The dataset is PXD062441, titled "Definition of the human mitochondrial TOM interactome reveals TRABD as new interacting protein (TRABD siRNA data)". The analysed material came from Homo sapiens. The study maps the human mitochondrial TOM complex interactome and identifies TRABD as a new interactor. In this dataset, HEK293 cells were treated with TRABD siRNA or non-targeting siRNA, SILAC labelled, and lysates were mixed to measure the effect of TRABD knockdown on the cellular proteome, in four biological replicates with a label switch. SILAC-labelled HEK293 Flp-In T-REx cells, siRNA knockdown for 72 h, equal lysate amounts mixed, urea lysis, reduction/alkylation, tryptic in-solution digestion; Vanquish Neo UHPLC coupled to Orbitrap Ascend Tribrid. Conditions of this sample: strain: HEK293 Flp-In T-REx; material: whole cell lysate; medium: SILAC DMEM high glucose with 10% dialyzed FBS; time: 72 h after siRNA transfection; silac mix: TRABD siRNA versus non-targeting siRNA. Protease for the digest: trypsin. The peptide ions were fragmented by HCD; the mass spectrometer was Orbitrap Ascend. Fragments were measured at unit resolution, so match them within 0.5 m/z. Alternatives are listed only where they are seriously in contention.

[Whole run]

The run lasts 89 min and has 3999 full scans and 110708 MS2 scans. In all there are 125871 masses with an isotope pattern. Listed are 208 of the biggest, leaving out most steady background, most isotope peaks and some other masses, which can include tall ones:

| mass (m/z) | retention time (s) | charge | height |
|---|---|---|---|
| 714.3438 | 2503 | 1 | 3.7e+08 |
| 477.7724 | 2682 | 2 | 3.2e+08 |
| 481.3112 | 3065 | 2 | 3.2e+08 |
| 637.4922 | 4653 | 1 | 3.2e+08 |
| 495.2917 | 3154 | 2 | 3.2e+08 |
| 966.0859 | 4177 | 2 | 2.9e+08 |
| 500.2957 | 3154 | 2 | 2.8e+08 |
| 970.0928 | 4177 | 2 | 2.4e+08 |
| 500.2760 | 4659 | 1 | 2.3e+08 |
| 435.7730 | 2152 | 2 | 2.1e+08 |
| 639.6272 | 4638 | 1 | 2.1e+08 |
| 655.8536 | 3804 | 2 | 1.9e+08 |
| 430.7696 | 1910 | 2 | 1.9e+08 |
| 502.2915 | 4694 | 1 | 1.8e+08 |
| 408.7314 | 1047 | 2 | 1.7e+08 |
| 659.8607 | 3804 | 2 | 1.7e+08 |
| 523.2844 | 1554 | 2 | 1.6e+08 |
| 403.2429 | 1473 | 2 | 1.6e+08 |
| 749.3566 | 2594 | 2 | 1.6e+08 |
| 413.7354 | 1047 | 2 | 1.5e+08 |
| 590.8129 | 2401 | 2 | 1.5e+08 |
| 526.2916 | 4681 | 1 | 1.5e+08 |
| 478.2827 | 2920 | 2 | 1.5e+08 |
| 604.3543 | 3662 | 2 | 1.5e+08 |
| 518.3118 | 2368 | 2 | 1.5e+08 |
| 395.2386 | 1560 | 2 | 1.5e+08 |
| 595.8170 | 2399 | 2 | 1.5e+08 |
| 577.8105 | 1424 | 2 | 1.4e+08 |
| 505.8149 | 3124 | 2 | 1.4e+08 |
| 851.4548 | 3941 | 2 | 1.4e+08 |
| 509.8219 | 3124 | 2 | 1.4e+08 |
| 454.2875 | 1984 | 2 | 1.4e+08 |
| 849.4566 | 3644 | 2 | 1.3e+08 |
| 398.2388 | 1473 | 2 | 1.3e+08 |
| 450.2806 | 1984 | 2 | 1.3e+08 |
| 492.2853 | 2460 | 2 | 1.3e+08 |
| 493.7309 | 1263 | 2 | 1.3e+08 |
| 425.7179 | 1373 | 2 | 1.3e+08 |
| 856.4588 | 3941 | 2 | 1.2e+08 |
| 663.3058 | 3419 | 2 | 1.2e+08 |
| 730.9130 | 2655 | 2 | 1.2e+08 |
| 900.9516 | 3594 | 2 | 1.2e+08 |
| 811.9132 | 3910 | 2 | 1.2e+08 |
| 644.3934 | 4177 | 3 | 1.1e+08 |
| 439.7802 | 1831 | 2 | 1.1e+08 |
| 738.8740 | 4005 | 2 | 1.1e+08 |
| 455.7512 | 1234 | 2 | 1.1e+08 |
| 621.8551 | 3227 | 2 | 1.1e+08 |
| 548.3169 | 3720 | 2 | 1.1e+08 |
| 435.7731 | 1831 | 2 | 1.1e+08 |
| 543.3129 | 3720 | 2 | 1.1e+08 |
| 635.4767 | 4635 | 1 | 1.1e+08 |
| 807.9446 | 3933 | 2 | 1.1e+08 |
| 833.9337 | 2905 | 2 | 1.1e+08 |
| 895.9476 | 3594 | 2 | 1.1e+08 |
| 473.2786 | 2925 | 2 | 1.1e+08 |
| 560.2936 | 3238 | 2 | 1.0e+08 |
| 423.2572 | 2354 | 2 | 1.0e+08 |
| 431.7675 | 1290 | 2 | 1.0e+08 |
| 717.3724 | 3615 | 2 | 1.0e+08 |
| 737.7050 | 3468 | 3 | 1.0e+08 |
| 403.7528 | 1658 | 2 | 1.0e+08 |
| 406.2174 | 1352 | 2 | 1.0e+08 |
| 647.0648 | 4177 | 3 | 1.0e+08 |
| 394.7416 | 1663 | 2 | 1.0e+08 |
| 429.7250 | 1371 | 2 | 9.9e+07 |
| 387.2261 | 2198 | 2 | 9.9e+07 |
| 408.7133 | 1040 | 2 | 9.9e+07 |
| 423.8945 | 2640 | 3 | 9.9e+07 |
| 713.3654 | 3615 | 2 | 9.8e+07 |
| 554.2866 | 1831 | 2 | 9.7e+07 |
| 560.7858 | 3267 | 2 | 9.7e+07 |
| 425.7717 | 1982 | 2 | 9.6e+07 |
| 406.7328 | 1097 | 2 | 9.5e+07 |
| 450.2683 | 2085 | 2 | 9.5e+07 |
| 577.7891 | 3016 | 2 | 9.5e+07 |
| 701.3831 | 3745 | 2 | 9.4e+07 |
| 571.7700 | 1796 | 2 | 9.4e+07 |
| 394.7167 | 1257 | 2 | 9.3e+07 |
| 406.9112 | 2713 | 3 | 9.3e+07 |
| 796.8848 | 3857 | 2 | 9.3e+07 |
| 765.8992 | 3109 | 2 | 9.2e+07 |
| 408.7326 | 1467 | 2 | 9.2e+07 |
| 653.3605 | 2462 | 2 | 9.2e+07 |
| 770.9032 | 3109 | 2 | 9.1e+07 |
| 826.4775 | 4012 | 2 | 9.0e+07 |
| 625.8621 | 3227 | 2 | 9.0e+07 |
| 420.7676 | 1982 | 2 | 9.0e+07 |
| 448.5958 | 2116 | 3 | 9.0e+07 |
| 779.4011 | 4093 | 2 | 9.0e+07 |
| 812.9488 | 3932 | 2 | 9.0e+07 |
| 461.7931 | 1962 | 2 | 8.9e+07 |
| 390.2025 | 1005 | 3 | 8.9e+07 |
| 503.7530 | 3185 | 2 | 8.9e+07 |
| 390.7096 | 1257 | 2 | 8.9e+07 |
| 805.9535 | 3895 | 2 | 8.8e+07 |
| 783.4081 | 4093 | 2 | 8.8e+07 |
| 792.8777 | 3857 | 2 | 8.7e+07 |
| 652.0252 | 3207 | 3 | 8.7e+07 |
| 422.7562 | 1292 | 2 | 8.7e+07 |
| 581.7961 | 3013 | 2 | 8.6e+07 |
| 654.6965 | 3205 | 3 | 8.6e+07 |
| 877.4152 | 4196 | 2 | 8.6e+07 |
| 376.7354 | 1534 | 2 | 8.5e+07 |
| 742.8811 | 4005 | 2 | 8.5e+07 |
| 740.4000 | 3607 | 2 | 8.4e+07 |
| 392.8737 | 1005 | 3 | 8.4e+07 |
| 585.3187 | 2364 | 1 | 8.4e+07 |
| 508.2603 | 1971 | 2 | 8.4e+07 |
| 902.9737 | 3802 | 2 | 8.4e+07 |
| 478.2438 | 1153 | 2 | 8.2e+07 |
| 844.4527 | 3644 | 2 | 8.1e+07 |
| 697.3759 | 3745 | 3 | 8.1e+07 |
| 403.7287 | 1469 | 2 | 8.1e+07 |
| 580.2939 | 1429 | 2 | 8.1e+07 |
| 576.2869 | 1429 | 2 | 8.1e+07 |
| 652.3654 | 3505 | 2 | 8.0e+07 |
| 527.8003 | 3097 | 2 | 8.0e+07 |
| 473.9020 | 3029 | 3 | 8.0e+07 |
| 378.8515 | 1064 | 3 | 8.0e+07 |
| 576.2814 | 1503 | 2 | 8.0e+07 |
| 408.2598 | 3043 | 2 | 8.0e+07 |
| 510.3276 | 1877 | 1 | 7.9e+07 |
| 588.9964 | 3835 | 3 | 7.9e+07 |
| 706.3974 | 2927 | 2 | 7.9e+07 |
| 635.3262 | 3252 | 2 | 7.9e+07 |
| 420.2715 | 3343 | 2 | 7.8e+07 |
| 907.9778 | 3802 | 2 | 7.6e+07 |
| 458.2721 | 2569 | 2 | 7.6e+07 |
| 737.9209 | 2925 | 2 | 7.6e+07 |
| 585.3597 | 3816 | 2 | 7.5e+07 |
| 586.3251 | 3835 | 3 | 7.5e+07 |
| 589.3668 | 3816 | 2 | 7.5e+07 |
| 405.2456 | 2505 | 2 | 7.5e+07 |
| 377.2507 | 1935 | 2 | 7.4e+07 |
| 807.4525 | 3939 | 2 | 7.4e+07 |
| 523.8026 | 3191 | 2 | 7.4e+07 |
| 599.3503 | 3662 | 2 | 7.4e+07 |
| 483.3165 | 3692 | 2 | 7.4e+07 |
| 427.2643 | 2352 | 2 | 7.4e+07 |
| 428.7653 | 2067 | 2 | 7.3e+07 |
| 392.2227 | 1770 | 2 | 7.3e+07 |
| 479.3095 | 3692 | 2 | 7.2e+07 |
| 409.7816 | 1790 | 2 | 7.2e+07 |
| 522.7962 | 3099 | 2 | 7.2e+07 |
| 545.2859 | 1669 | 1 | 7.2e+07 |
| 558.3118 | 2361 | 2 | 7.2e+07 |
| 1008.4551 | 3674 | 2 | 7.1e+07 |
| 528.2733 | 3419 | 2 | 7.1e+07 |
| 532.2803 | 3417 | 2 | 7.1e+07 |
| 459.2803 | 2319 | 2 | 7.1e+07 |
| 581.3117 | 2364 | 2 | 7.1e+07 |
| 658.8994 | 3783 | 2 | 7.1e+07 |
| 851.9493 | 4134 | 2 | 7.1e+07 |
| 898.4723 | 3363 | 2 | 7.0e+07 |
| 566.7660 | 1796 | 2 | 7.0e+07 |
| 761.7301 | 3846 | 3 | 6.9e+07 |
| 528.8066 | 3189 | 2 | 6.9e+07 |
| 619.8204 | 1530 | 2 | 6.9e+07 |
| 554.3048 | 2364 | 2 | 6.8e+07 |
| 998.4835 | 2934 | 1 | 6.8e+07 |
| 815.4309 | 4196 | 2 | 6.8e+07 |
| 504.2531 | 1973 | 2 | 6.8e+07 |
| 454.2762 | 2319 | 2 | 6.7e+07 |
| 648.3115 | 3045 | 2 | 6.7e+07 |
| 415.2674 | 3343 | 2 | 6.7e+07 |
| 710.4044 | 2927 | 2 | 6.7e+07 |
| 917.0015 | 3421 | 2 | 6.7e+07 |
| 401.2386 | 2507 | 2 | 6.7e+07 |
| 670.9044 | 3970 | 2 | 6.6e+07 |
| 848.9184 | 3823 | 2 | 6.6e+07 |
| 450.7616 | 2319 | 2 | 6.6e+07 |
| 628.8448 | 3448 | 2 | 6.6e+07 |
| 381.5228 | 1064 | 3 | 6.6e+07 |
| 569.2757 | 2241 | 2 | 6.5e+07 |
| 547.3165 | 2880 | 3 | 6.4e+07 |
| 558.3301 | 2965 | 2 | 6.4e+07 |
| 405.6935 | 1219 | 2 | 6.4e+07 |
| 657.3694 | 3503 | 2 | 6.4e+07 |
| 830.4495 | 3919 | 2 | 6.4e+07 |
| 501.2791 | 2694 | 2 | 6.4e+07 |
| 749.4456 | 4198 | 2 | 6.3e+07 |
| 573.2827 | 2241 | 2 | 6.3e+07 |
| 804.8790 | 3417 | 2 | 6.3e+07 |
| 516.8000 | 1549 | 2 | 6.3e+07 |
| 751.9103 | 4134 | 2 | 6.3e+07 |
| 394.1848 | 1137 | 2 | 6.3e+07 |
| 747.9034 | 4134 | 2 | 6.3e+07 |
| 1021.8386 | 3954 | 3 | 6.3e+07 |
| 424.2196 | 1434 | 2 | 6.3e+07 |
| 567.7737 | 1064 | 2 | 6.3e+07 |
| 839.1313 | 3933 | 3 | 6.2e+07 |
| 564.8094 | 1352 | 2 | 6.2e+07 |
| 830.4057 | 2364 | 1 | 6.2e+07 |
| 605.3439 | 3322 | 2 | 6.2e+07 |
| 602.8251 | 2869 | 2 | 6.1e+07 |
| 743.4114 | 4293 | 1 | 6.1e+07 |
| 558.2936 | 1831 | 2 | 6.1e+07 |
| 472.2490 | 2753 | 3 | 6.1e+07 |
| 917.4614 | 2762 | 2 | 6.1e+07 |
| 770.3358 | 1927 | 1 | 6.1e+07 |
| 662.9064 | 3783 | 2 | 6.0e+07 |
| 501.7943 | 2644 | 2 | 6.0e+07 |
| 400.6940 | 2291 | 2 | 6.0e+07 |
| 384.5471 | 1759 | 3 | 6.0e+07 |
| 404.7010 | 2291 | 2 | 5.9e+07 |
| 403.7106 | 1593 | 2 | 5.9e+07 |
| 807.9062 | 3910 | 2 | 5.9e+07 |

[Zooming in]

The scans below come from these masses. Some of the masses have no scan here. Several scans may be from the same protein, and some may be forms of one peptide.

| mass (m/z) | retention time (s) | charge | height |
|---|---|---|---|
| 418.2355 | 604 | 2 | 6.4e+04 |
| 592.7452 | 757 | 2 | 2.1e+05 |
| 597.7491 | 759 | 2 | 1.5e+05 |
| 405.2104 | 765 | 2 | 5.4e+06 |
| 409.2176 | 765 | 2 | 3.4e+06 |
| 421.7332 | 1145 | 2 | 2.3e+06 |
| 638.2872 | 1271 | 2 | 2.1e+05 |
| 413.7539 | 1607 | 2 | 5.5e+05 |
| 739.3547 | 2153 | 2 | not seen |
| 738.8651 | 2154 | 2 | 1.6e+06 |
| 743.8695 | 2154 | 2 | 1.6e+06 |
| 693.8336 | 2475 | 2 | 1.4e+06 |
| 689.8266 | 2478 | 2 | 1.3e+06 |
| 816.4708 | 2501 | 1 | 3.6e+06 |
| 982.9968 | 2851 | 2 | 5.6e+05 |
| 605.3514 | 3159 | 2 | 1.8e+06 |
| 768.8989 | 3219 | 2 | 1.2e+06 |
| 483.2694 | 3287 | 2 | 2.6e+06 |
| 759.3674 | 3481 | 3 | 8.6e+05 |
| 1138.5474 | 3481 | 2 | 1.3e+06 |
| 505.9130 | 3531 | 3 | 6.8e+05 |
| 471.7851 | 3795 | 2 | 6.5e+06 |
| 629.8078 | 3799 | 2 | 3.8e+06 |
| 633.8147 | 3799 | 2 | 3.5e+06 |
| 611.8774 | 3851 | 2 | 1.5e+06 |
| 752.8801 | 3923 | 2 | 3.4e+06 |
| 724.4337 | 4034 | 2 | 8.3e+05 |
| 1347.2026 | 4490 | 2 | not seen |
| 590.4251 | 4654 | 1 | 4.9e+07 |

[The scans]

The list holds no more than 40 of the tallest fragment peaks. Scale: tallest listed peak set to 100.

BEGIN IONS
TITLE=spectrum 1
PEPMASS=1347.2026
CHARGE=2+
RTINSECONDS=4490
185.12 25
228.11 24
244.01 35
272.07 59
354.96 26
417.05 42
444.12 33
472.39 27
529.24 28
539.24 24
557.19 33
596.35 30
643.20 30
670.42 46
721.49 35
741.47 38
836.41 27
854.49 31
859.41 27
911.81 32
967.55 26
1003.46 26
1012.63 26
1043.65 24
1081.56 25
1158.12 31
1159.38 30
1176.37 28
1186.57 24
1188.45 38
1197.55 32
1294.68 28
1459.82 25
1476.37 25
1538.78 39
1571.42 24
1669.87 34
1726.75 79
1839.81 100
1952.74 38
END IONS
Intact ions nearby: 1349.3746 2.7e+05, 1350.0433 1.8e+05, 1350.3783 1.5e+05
Matched peaks: 185.12: y1; 272.07: y2; 472.39: y4; 721.49: y6; 1294.68: y11; 1538.78: y13; 1669.87: y14; 1726.75: y15; 1839.81: y16; 1952.74: y17; 1012.63: y18²⁺; 444.12: b4; 557.19: b5; 670.42: b6; 741.47: b7; 854.49: b8; 967.55: b9; 1003.46: y18-H2O²⁺; 539.24: b5-H2O; 529.24: a5; 836.41: y7 or b8-H2O
First choice: SLQDIIAILGMDELSEEDK[Label:13C(6)15N(2)]LTVSR[Label:13C(6)15N(4)]
Certainty: near certain, 99%

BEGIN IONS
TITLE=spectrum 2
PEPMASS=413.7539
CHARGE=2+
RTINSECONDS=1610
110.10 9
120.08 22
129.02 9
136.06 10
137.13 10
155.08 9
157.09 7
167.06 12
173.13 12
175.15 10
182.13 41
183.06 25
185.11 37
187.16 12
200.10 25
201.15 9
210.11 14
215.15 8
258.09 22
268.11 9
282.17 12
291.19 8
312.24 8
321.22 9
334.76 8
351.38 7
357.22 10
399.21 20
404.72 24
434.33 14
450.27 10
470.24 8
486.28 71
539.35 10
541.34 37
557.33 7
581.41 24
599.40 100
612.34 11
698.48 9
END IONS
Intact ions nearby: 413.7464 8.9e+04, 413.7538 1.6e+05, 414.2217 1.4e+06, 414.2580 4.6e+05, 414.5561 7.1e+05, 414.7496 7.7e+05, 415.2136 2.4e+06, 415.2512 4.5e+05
Matched peaks: 185.11: y1; 470.24: y4; 541.34: y5; 612.34: y6; 215.15: b2; 357.22: b4; 167.06: y1-H2O; 268.11: b3-H2O; 187.16: a2; 258.09: a3; 404.72: p-H2O²⁺
First choice: LTAASVVR[Label:13C(6)15N(4)]
Certainty: near certain, 98%

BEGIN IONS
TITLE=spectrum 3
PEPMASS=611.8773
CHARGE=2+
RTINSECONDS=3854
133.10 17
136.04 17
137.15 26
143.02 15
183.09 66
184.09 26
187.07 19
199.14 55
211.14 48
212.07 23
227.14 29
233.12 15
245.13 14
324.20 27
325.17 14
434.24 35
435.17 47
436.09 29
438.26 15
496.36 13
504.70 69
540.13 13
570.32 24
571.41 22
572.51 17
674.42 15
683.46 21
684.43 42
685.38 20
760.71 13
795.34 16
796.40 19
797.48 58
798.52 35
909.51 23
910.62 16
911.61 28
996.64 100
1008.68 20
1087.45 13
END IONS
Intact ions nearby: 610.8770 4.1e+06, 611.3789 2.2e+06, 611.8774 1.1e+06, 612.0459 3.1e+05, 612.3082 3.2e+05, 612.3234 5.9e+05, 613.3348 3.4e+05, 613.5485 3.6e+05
Matched peaks: 496.36: y4; 795.34: y7; 909.51: y9; 996.64: y10; 227.14: b2; 137.15: y1-H2O; 199.14: a2; 910.62: y9 iso1
First choice: LLSGGSVLDIIK[Label:13C(6)15N(2)]
Certainty: likely, 70%

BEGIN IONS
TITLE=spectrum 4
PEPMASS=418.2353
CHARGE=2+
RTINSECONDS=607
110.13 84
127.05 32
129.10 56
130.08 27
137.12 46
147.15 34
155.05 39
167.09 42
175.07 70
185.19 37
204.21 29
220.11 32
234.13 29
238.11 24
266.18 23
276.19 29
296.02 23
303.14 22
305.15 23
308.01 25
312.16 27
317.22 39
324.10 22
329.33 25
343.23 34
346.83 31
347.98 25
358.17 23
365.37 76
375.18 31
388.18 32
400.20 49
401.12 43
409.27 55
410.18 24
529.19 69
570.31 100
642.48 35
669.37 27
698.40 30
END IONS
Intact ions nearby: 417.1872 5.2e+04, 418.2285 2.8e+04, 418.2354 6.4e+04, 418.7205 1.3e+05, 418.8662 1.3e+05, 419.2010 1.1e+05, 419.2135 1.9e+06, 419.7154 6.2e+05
Matched peaks: 185.19: y1; 329.33: y3; 570.31: y6; 669.37: y7; 266.18: b2; 167.09: y1-H2O; 312.16: y3-NH3; 238.11: a2; 409.27: p-H2O²⁺
First choice: R[Label:13C(6)15N(4)]VPGSSGR[Label:13C(6)15N(4)]
Certainty: near certain, 99%

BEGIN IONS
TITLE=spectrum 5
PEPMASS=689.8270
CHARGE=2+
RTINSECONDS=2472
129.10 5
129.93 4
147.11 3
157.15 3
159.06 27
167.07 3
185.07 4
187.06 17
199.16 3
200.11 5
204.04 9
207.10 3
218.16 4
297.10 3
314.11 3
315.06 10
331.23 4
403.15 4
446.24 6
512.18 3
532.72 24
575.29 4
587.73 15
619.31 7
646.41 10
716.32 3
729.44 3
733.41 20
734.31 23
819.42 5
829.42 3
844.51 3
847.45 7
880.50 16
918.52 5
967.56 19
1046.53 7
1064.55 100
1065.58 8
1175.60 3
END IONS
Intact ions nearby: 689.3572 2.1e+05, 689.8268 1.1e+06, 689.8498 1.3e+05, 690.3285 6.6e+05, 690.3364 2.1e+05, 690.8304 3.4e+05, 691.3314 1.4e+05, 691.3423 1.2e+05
Matched peaks: 147.11: y1; 218.16: y2; 331.23: y3; 446.24: y4; 575.29: y5; 646.41: y6; 733.41: y7; 880.50: y8; 967.56: y9; 1064.55: y10; 532.72: y10²⁺; 187.06: b2; 315.06: b3; 129.10: y1-H2O; 200.11: y2-H2O; 1046.53: y10-H2O; 1175.60: y11-NH3; 587.73: y11-H2O²⁺; 297.10: b3-H2O; 159.06: a2; 1065.58: y10 iso1
First choice: DAQPSFSAEDIAK
Certainty: near certain, 99%

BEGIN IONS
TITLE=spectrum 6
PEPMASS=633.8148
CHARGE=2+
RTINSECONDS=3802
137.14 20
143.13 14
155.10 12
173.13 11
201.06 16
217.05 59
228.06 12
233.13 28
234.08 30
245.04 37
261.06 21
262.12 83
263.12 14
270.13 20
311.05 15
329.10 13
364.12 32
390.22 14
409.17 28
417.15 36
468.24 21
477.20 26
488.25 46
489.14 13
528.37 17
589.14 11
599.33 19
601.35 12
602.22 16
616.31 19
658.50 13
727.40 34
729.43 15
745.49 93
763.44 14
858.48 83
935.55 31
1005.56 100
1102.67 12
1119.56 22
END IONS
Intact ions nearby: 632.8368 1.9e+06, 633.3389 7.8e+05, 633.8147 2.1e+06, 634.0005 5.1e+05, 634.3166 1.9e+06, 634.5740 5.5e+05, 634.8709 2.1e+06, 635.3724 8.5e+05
Matched peaks: 155.10: y1; 270.13: y2; 417.15: y3; 488.25: y4; 616.31: y5; 745.49: y6; 858.48: y7; 1005.56: y8; 1119.56: y9; 262.12: b2; 409.17: b3; 137.14: y1-H2O; 599.33: y5-NH3; 245.04: b2-NH3; 234.08: a2; 489.14: y4 iso1
First choice: FNFLEQAFDK[Label:13C(6)15N(2)]
Certainty: near certain, 99%

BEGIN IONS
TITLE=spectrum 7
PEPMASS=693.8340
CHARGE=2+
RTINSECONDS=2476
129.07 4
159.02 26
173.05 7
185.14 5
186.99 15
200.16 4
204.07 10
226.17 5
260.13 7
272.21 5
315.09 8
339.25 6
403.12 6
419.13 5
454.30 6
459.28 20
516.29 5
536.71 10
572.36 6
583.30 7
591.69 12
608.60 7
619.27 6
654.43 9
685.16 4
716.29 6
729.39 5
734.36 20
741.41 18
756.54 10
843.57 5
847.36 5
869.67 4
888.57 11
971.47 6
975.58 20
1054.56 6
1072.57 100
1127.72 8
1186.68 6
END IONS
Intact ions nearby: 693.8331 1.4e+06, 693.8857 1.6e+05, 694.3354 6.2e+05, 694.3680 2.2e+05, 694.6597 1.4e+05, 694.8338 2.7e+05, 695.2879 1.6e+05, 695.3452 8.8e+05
Relative to scan 5, this peptide measures about 8.01 Da heavier. Recurring here: that scan's b2 and b3. Shifted by that mass: that scan's y2 to 226.17, y3 to 339.25, y4 to 454.30, y5 to 583.30, y6 to 654.43.
Matched peaks: 226.17: y2; 339.25: y3; 454.30: y4; 583.30: y5; 654.43: y6; 741.41: y7; 888.57: y8; 975.58: y9; 1072.57: y10; 536.71: y10²⁺; 186.99: b2; 315.09: b3; 1054.56: y10-H2O; 716.29: b7-NH3; 159.02: a2
First choice: DAQPSFSAEDIAK[Label:13C(6)15N(2)]
Certainty: near certain, 99%

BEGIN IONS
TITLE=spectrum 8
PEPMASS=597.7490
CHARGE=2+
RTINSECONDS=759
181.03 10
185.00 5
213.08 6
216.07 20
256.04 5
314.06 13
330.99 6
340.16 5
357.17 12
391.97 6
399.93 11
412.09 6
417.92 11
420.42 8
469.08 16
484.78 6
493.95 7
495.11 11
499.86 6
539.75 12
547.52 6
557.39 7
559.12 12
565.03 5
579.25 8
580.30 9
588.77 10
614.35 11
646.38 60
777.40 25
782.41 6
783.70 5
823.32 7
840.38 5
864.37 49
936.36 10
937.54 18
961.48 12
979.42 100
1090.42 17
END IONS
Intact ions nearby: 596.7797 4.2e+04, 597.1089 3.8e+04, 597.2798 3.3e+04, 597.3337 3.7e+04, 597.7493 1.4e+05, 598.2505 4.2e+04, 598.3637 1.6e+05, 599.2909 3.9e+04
Matched peaks: 185.00: y1; 256.04: y2; 357.17: y3; 559.12: y5; 646.38: y6; 777.40: y7; 864.37: y8; 979.42: y9; 216.07: b2; 330.99: b3; 417.92: b4; 340.16: y3-NH3; 961.48: y9-H2O; 1090.42: y10-NH3; 314.06: b3-NH3; 588.77: p-H2O²⁺
First choice: SQDSMSSDTAR[Label:13C(6)15N(4)]
Certainty: near certain, 99%

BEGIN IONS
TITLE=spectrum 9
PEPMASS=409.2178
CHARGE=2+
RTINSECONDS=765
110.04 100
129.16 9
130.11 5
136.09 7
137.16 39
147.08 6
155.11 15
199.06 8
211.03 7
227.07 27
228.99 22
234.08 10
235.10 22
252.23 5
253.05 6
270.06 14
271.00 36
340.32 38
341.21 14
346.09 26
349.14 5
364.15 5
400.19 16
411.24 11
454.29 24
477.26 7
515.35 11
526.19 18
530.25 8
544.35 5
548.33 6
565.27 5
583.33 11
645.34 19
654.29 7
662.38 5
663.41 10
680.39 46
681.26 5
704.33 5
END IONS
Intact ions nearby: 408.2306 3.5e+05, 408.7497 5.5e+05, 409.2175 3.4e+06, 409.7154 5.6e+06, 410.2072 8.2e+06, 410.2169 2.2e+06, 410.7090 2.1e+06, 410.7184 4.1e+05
Matched peaks: 155.11: y1; 270.06: y2; 341.21: y3; 454.29: y4; 583.33: y5; 680.39: y6; 235.10: b2; 364.15: b3; 477.26: b4; 548.33: b5; 663.41: b6; 137.16: y1-H2O; 252.23: y2-H2O; 253.05: y2-NH3; 565.27: y5-H2O; 662.38: y6-H2O; 346.09: b3-H2O; 530.25: b5-H2O; 645.34: b6-H2O; 400.19: p-H2O²⁺; 681.26: y6 iso1
First choice: HPELADK[Label:13C(6)15N(2)]
Certainty: near certain, 99%

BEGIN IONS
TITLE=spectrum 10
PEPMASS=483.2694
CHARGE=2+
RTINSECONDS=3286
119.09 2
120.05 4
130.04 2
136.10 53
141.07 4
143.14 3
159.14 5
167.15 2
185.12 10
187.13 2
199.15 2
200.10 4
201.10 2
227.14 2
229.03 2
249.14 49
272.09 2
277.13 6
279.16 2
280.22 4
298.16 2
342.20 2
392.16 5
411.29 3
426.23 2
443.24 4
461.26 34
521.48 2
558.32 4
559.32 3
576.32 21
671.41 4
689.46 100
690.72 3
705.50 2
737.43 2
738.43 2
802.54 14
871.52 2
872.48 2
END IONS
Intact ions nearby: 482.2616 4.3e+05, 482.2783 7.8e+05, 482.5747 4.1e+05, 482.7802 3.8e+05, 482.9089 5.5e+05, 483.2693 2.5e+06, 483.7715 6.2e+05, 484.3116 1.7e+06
Matched peaks: 185.12: y1; 461.26: y3; 576.32: y4; 689.46: y5; 802.54: y6; 277.13: b2; 280.22: y2-H2O; 443.24: y3-H2O; 558.32: y4-H2O; 671.41: y5-H2O; 249.14: a2
First choice: YILDYLR[Label:13C(6)15N(4)]
Certainty: near certain, 99%

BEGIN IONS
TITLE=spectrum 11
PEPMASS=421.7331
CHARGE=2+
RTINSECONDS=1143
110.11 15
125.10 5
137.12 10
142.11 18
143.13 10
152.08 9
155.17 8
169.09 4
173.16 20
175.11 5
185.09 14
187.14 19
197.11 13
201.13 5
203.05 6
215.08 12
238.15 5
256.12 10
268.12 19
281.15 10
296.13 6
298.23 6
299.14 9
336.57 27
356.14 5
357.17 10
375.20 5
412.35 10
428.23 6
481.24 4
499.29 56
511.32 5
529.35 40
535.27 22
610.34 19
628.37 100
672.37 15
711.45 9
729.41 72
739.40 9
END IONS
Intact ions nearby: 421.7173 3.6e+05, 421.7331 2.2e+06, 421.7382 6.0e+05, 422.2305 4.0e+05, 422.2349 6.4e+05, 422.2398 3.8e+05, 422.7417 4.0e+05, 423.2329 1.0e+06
Matched peaks: 185.09: y1; 299.14: y2; 412.35: y3; 499.29: y4; 628.37: y5; 729.41: y6; 215.08: b2; 281.15: y2-H2O; 481.24: y4-H2O; 610.34: y5-H2O; 197.11: b2-H2O; 187.14: a2
First choice: LTESINR[Label:13C(6)15N(4)]
Certainty: near certain, 99%

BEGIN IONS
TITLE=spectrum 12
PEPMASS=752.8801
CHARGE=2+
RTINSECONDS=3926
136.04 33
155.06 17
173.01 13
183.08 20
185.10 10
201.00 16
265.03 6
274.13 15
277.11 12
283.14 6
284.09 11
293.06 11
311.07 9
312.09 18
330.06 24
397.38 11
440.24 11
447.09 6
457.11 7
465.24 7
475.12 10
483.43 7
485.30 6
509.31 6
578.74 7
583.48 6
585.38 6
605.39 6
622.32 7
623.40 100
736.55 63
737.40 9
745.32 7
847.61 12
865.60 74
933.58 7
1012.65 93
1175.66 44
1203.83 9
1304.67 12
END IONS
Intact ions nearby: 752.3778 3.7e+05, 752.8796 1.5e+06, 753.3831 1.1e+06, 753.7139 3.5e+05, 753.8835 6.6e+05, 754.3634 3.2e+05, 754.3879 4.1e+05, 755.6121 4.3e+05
Matched peaks: 185.10: y1; 284.09: y2; 397.38: y3; 623.40: y5; 736.55: y6; 865.60: y7; 1012.65: y8; 1175.66: y9; 1304.67: y10; 201.00: b2; 330.06: b3; 509.31: y4-NH3; 605.39: y5-H2O; 847.61: y7-H2O; 183.08: b2-H2O; 312.09: b3-H2O; 475.12: b4-H2O; 622.32: b5-H2O; 173.01: a2; 465.24: a4; 136.04: imm(Y); 737.40: y6 iso1
First choice: EAEYFELPELVR[Label:13C(6)15N(4)]
Certainty: near certain, 99%

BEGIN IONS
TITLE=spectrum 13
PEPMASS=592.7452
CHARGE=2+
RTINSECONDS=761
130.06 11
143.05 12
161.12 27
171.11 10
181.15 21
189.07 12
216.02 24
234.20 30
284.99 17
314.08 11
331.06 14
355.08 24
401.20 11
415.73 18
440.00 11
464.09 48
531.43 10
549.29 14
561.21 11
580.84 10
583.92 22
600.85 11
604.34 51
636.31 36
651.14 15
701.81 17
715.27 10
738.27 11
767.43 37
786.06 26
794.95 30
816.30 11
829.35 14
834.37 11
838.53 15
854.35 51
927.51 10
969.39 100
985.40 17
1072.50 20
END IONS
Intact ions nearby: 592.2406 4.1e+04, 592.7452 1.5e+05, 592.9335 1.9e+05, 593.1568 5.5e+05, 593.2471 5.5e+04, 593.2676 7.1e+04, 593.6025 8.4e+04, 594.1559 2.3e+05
Relative to scan 8, this peptide measures about 10.01 Da lighter. Shared peaks include scan 8's b2 and b3. Shifted by that mass: scan 8's y6 to 636.31, y7 to 767.43, y8 to 854.35, y9 to 969.39.
Matched peaks: 636.31: y6; 767.43: y7; 854.35: y8; 969.39: y9; 216.02: b2; 331.06: b3; 838.53: b8; 314.08: b3-NH3; 401.20: b4-NH3; 549.29: y5 or b5; 583.92: p-H2O²⁺
First choice: SQDSMSSDTAR
Certainty: near certain, 99%

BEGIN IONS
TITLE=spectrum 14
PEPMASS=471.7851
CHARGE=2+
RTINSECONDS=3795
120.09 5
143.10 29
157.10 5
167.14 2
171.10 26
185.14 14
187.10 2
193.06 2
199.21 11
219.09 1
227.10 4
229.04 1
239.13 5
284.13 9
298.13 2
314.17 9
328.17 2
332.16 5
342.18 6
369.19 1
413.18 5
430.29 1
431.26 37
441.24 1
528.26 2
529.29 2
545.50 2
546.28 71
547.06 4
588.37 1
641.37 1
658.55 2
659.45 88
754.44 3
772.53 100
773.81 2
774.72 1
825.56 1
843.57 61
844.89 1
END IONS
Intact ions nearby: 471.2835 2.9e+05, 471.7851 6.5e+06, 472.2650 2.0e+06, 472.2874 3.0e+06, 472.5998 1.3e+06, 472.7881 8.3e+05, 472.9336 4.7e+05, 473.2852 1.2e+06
Matched peaks: 185.14: y1; 332.16: y2; 431.26: y3; 546.28: y4; 659.45: y5; 772.53: y6; 843.57: y7; 171.10: b2; 284.13: b3; 167.14: y1-H2O; 314.17: y2-H2O; 528.26: y4-H2O; 529.29: y4-NH3; 754.44: y6-H2O; 143.10: a2; 120.09: imm(F)
First choice: VALLDVFR[Label:13C(6)15N(4)]
Certainty: near certain, 99%

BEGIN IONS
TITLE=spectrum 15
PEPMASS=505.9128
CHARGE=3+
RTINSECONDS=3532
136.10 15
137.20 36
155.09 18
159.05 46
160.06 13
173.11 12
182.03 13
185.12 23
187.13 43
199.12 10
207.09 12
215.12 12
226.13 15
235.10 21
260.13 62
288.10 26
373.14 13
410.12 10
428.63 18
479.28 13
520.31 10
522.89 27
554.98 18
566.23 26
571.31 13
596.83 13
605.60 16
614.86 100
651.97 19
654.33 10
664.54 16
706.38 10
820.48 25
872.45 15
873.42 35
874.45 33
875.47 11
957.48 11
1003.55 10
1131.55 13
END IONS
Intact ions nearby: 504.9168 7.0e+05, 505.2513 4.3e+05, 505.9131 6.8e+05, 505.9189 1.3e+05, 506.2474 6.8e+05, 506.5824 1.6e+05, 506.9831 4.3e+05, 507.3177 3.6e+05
Matched peaks: 155.09: y1; 226.13: y2; 373.14: y3; 187.13: y3²⁺; 520.31: y4; 706.38: y5; 820.48: y6; 957.48: y7; 479.28: y7²⁺; 522.89: y8²⁺; 1131.55: y9; 566.23: y9²⁺; 614.86: y10²⁺; 288.10: b2; 137.20: y1-H2O; 260.13: a2; 159.05: imm(W)
First choice: TWPSSHNWFFAK[Label:13C(6)15N(2)]
Certainty: near certain, 99%

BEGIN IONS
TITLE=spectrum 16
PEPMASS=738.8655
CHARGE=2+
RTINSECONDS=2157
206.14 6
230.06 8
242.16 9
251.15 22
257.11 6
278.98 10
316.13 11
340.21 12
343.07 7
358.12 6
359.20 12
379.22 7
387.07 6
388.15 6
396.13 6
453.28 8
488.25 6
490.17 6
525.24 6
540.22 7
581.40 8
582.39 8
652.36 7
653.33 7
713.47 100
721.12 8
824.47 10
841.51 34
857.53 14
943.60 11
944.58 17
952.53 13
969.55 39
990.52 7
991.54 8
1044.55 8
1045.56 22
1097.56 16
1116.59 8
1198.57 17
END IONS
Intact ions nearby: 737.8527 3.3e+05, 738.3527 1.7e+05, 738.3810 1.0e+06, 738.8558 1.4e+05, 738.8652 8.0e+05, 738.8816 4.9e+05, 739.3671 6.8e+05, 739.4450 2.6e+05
Matched peaks: 359.20: y3; 488.25: y4; 713.47: y6; 841.51: y7; 969.55: y8; 1097.56: y9; 1198.57: y10; 278.98: b2; 824.47: y7-NH3; 952.53: y8-NH3; 490.17: b4-H2O; 251.15: a2
First choice: MFTQQQPQELAR
Certainty: near certain, 99%

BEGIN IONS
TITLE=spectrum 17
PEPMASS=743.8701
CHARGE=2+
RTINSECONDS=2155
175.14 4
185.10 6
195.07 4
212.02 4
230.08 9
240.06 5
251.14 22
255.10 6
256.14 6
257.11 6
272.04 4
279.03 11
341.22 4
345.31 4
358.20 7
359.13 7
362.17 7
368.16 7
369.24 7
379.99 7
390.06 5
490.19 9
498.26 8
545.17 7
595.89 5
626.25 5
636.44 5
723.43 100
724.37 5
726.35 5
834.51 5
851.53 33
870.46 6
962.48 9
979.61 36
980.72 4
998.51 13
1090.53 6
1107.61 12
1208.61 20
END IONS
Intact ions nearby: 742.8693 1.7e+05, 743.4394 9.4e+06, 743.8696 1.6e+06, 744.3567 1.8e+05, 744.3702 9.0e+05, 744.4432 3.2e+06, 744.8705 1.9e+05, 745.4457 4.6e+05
Relative to scan 16, this peptide measures about 10.01 Da heavier. Recurring here: that scan's b2. Shifted by that mass: that scan's y3 to 369.24, y4 to 498.26, y6 to 723.43, y7 to 851.53, y8 to 979.61.
Matched peaks: 185.10: y1; 256.14: y2; 369.24: y3; 498.26: y4; 626.25: y5; 723.43: y6; 851.53: y7; 979.61: y8; 1107.61: y9; 1208.61: y10; 279.03: b2; 834.51: y7-NH3; 962.48: y8-NH3; 595.89: y10-H2O²⁺; 490.19: b4-H2O; 251.14: a2; 724.37: y6 iso1; 980.72: y8 iso1
First choice: MFTQQQPQELAR[Label:13C(6)15N(4)]
Certainty: near certain, 99%

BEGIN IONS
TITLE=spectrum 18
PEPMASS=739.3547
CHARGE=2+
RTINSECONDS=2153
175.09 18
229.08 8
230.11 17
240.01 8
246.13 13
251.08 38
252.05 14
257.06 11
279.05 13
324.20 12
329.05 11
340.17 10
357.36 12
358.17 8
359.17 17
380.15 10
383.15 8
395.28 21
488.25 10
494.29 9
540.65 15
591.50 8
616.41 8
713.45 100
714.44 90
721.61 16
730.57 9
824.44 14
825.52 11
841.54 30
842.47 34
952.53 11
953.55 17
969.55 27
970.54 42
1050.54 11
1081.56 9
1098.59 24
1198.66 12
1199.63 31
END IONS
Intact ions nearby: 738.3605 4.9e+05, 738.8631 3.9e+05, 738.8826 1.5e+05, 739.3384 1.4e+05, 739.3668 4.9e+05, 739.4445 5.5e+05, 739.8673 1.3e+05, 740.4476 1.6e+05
Relative to scan 16, this peptide measures about 0.98 Da heavier. The peaks in common include scan 16's b2, y3, y4 and y6.
Matched peaks: 175.09: y1; 246.13: y2; 359.17: y3; 488.25: y4; 616.41: y5; 713.45: y6; 357.36: y6²⁺; 842.47: y7; 970.54: y8; 1098.59: y9; 1199.63: y10; 279.05: b2; 380.15: b3; 229.08: y2-NH3; 824.44: y7-H2O; 952.53: y8-H2O; 953.55: y8-NH3; 1081.56: y9-NH3; 591.50: y10-H2O²⁺; 251.08: a2; 730.57: p-H2O²⁺
First choice: MFTQQQ[Deamidated]PQELAR
Certainty: toss-up, 60%
Other possibilities: MFTQQ[Deamidated]QPQELAR [long shot, 25%]; MFTQQQPQ[Deamidated]ELAR [long shot, 5%]; MFTQ[Deamidated]QQPQELAR [long shot, 5%]

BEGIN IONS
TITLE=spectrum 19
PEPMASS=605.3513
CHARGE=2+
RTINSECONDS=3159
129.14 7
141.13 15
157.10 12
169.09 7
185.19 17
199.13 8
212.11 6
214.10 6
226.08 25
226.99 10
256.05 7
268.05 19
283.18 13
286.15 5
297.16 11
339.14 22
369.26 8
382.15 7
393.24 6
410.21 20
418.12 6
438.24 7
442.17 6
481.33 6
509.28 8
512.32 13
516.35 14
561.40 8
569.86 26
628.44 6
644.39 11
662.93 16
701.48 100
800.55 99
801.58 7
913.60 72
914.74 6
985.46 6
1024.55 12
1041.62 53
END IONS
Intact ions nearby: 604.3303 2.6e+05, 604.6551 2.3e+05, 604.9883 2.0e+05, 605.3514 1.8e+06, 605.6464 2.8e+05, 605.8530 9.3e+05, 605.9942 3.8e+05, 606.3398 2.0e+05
Matched peaks: 185.19: y1; 256.05: y2; 369.26: y3; 516.35: y4; 644.39: y5; 701.48: y6; 800.55: y7; 913.60: y8; 1041.62: y9; 569.86: y10²⁺; 169.09: b2; 297.16: b3; 410.21: b4; 509.28: b5; 1024.55: y9-NH3; 393.24: b4-NH3; 141.13: a2; 382.15: a4; 481.33: a5; 801.58: y7 iso1; 914.74: y8 iso1
First choice: APQLVGQFIAR[Label:13C(6)15N(4)]
Certainty: near certain, 99%

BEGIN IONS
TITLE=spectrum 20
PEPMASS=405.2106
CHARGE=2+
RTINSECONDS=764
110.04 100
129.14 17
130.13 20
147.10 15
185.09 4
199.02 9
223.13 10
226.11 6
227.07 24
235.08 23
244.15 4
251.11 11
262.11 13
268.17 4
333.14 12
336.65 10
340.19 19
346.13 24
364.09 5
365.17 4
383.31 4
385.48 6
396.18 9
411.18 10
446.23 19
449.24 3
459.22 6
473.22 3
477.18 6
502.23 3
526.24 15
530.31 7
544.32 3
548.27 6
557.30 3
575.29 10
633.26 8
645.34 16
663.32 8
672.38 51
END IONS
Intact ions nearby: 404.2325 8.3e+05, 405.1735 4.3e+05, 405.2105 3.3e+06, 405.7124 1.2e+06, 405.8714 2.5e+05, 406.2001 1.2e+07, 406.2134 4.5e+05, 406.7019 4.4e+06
Against scan 9, the neutral mass is about 8.01 Da lighter. Shared peaks include scan 9's b2, b3, b4, b5 and b6. Shifted by that mass: that scan's y1 to 147.10, y2 to 262.11, y3 to 333.14, y4 to 446.23, y5 to 575.29.
Matched peaks: 147.10: y1; 262.11: y2; 333.14: y3; 446.23: y4; 575.29: y5; 672.38: y6; 336.65: y6²⁺; 235.08: b2; 364.09: b3; 477.18: b4; 548.27: b5; 663.32: b6; 129.14: y1-H2O; 130.13: y1-NH3; 244.15: y2-H2O; 557.30: y5-H2O; 346.13: b3-H2O; 459.22: b4-H2O; 530.31: b5-H2O; 645.34: b6-H2O; 449.24: a4; 396.18: p-H2O²⁺
First choice: HPELADK
Certainty: near certain, 99%

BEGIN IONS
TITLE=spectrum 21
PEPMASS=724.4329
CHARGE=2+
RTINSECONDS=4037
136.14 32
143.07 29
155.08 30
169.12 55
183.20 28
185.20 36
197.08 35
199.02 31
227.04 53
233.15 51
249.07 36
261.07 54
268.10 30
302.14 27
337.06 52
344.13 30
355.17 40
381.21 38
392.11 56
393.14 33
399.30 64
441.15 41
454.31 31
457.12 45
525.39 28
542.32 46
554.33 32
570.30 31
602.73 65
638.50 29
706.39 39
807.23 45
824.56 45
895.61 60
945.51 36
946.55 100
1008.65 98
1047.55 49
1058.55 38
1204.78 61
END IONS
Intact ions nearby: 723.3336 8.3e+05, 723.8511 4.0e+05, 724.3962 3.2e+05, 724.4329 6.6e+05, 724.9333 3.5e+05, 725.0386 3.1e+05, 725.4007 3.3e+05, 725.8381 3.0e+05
Matched peaks: 155.08: y1; 454.31: y4; 525.39: y5; 638.50: y6; 824.56: y8; 895.61: y9; 1008.65: y10; 554.33: y11²⁺; 1204.78: y12
First choice: SGVPVLAVSLALEGK[Label:13C(6)15N(2)]
Certainty: near certain, 99%

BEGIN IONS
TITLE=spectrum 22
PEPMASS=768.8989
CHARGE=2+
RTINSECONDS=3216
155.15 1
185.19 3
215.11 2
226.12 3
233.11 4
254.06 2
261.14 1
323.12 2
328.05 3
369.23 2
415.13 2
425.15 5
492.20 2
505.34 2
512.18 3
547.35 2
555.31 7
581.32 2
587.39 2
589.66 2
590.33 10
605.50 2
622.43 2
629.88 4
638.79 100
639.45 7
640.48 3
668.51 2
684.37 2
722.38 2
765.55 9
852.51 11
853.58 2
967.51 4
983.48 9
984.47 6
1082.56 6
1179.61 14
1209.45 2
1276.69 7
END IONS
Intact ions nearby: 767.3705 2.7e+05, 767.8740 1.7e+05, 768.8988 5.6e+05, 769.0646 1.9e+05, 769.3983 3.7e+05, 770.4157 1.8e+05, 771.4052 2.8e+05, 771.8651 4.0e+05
Matched peaks: 185.19: y1; 555.31: y5; 668.51: y6; 765.55: y7; 852.51: y8; 967.51: y9; 1082.56: y10; 1179.61: y11; 590.33: y11²⁺; 1276.69: y12; 638.79: y12²⁺; 261.14: b2; 581.32: y11-H2O²⁺; 629.88: y12-H2O²⁺; 233.11: a2; 853.58: y8 iso1
First choice: LFPPDDSPLPVSSR[Label:13C(6)15N(4)]
Certainty: near certain, 99%

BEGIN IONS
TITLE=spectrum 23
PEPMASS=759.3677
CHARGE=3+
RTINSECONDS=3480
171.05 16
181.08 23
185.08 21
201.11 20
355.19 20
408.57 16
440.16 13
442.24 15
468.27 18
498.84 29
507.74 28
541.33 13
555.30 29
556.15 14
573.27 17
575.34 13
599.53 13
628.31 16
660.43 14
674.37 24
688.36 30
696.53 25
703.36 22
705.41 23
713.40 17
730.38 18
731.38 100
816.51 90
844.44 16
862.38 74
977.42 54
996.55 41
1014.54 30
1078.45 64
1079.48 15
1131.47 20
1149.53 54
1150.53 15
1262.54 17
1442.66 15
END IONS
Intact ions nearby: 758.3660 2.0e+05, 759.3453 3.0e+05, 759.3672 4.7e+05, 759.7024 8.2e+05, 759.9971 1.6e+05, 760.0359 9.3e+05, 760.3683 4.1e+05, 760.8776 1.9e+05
Matched peaks: 185.08: y1; 442.24: y3; 573.27: y4; 674.37: y5; 731.38: y6; 862.38: y7; 977.42: y8; 1078.45: y9; 1149.53: y10; 575.34: y10²⁺; 1262.54: y11; 468.27: b5; 688.36: b7; 816.51: b8; 1014.54: b10; 507.74: b10²⁺; 713.40: y6-H2O; 1131.47: y10-H2O; 1442.66: y13-H2O; 996.55: b10-H2O; 498.84: b10-H2O²⁺; 555.30: y4-H2O or b11-H2O²⁺; 1079.48: y9 iso1; 1150.53: y10 iso1
First choice: IPSAVGYQPTLATDMGTMQER[Label:13C(6)15N(4)]
Certainty: near certain, 98%

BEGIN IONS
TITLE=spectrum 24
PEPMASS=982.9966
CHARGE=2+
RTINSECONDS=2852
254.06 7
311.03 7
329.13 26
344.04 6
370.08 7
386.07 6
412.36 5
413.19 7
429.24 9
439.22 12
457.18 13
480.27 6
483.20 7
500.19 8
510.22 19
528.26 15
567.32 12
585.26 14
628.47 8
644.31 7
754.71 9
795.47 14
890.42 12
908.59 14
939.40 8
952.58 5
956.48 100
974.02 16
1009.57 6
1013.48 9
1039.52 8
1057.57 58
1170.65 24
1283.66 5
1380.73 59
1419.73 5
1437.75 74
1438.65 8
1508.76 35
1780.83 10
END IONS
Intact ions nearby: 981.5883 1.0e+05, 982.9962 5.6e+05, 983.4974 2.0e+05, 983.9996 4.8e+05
Matched peaks: 644.31: y6; 956.48: y9; 1057.57: y10; 1170.65: y11; 1283.66: y12; 1380.73: y13; 1437.75: y14; 1508.76: y15; 754.71: y15²⁺; 386.07: b5; 457.18: b6; 528.26: b7; 585.26: b8; 795.47: b10; 908.59: b11; 1009.57: b12; 1039.52: y10-H2O; 1419.73: y14-H2O; 254.06: b3-H2O; 311.03: b4-H2O; 439.22: b6-H2O; 510.22: b7-H2O; 567.32: b8-H2O; 890.42: b11-H2O; 429.24: a6; 500.19: a7; 329.13: y3 or b4; 1780.83: b20 or y19; 974.02: p-H2O²⁺; 1438.65: y14 iso1
First choice: SPSGGAAGPLLTPSQSLDGSR[Label:13C(6)15N(4)]
Certainty: near certain, 99%

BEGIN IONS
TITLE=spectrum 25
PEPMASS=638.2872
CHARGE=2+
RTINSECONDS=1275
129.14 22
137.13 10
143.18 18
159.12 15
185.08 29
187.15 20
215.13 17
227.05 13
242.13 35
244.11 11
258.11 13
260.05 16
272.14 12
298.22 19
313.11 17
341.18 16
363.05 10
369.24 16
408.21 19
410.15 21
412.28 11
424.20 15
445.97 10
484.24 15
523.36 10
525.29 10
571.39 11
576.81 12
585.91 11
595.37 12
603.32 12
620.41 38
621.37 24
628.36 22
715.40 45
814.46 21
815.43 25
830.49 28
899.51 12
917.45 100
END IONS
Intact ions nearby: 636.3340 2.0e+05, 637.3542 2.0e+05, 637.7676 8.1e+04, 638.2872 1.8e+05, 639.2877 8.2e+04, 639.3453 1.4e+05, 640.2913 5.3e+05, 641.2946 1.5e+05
Matched peaks: 185.08: y1; 298.22: y2; 369.24: y3; 484.24: y4; 571.39: y5; 628.36: y6; 715.40: y7; 830.49: y8; 917.45: y9; 260.05: b3; 242.13: b3-H2O; 341.18: b4-H2O
First choice: GDSVSDSGSDALR[Label:13C(6)15N(4)]
Certainty: near certain, 99%

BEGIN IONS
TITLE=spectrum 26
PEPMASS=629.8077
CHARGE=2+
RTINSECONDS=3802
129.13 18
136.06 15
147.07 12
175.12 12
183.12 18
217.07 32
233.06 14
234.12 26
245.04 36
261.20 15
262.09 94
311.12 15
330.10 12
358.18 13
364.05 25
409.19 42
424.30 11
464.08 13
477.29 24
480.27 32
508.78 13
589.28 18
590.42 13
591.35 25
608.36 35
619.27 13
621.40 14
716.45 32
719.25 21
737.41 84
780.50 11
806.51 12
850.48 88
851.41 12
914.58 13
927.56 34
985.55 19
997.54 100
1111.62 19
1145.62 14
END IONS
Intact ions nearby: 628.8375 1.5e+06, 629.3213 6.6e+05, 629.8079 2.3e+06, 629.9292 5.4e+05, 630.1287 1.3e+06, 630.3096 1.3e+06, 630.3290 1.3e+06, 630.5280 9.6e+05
Relative to scan 6, this peptide measures about 8.01 Da lighter. Shifted by that mass: scan 6's y1 to 147.07, y4 to 480.27, y5 to 608.36, y6 to 737.41, y7 to 850.48.
Matched peaks: 147.07: y1; 480.27: y4; 608.36: y5; 737.41: y6; 850.48: y7; 997.54: y8; 1111.62: y9; 129.13: y1-H2O; 591.35: y5-NH3; 245.04: b2-NH3; 234.12: a2; 262.09: y2 or b2; 409.19: b3 or y3; 851.41: y7 iso1
First choice: FNFLEQAFDK
Certainty: near certain, 99%

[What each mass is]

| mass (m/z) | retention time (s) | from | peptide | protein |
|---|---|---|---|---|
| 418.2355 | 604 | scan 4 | R[Label:13C(6)15N(4)]VPGSSGR[Label:13C(6)15N(4)] | OXSR1 |
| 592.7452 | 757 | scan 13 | SQDSMSSDTAR | MCM3 |
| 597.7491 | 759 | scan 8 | SQDSMSSDTAR[Label:13C(6)15N(4)] | MCM3 |
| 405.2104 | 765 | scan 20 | HPELADK | RPS10 (or a close relative) |
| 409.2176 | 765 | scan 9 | HPELADK[Label:13C(6)15N(2)] | RPS10 (or a close relative) |
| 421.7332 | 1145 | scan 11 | LTESINR[Label:13C(6)15N(4)] | MCM3 |
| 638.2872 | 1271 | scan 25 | GDSVSDSGSDALR[Label:13C(6)15N(4)] | PDCD4 |
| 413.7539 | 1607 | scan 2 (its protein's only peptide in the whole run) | LTAASVVR[Label:13C(6)15N(4)] | VWA5B2 (rests on one peptide) |
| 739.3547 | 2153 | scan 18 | MFTQQQ[Deamidated]PQELAR (site uncertain) | KCTD12 |
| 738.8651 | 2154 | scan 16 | MFTQQQPQELAR | KCTD12 |
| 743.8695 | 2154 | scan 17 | MFTQQQPQELAR[Label:13C(6)15N(4)] | KCTD12 |
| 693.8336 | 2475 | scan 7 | DAQPSFSAEDIAK[Label:13C(6)15N(2)] | MCM3 |
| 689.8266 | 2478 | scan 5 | DAQPSFSAEDIAK | MCM3 |
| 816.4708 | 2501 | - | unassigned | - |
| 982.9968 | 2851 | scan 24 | SPSGGAAGPLLTPSQSLDGSR[Label:13C(6)15N(4)] | KCTD12 |
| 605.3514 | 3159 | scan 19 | APQLVGQFIAR[Label:13C(6)15N(4)] | PDCD4 |
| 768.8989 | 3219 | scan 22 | LFPPDDSPLPVSSR[Label:13C(6)15N(4)] | SRSF11 |
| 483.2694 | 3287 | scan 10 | YILDYLR[Label:13C(6)15N(4)] | KCTD12 (or a close relative) |
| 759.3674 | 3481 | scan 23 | IPSAVGYQPTLATDMGTMQER[Label:13C(6)15N(4)] | ATP5F1B |
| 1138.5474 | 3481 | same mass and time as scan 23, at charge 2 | IPSAVGYQPTLATDMGTMQER[Label:13C(6)15N(4)] | ATP5F1B |
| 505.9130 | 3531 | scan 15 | TWPSSHNWFFAK[Label:13C(6)15N(2)] | CREG1 |
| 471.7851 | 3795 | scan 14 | VALLDVFR[Label:13C(6)15N(4)] | MCM3 |
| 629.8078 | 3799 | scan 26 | FNFLEQAFDK | KCTD12 |
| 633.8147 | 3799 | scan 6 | FNFLEQAFDK[Label:13C(6)15N(2)] | KCTD12 |
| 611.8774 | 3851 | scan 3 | LLSGGSVLDIIK[Label:13C(6)15N(2)] (uncertain) | OXSR1, if the peptide is right |
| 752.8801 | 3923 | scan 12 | EAEYFELPELVR[Label:13C(6)15N(4)] | KCTD12 |
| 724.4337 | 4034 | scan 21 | SGVPVLAVSLALEGK[Label:13C(6)15N(2)] | PDCD4 |
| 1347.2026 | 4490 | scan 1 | SLQDIIAILGMDELSEEDK[Label:13C(6)15N(2)]LTVSR[Label:13C(6)15N(4)] | ATP5F1B |
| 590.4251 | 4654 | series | likely an ethoxylated polymer, in a series 44.026 Da apart in neutral mass | - |

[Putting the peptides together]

- Scans 1 and 23: 2 peptides of ATP synthase F(1) complex subunit beta, mitochondrial (ATP5F1B, P06576). These scans cover residues 325-345 and 433-456 of its 529 residues.
- Scans 5, 7, 8, 11, 13 and 14: 4 peptides of DNA replication licensing factor MCM3 (MCM3, P25205). These scans cover residues 271-283, 599-609, 749-756 and 768-774 of its 808 residues.
- Scans 6, 10, 12, 16, 17, 18, 24 and 26: 5 peptides of BTB/POZ domain-containing protein KCTD12 (KCTD12, Q96CX2). These scans cover residues 63-74, 91-97, 116-127, 185-205 and 274-283 of its 325 residues. 1 of the peptides could also come from a close relative.
- Scans 19, 21 and 25: 3 peptides of Programmed cell death protein 4 (PDCD4, Q53EL6). These scans cover residues 74-86, 198-212 and 257-267 of its 469 residues.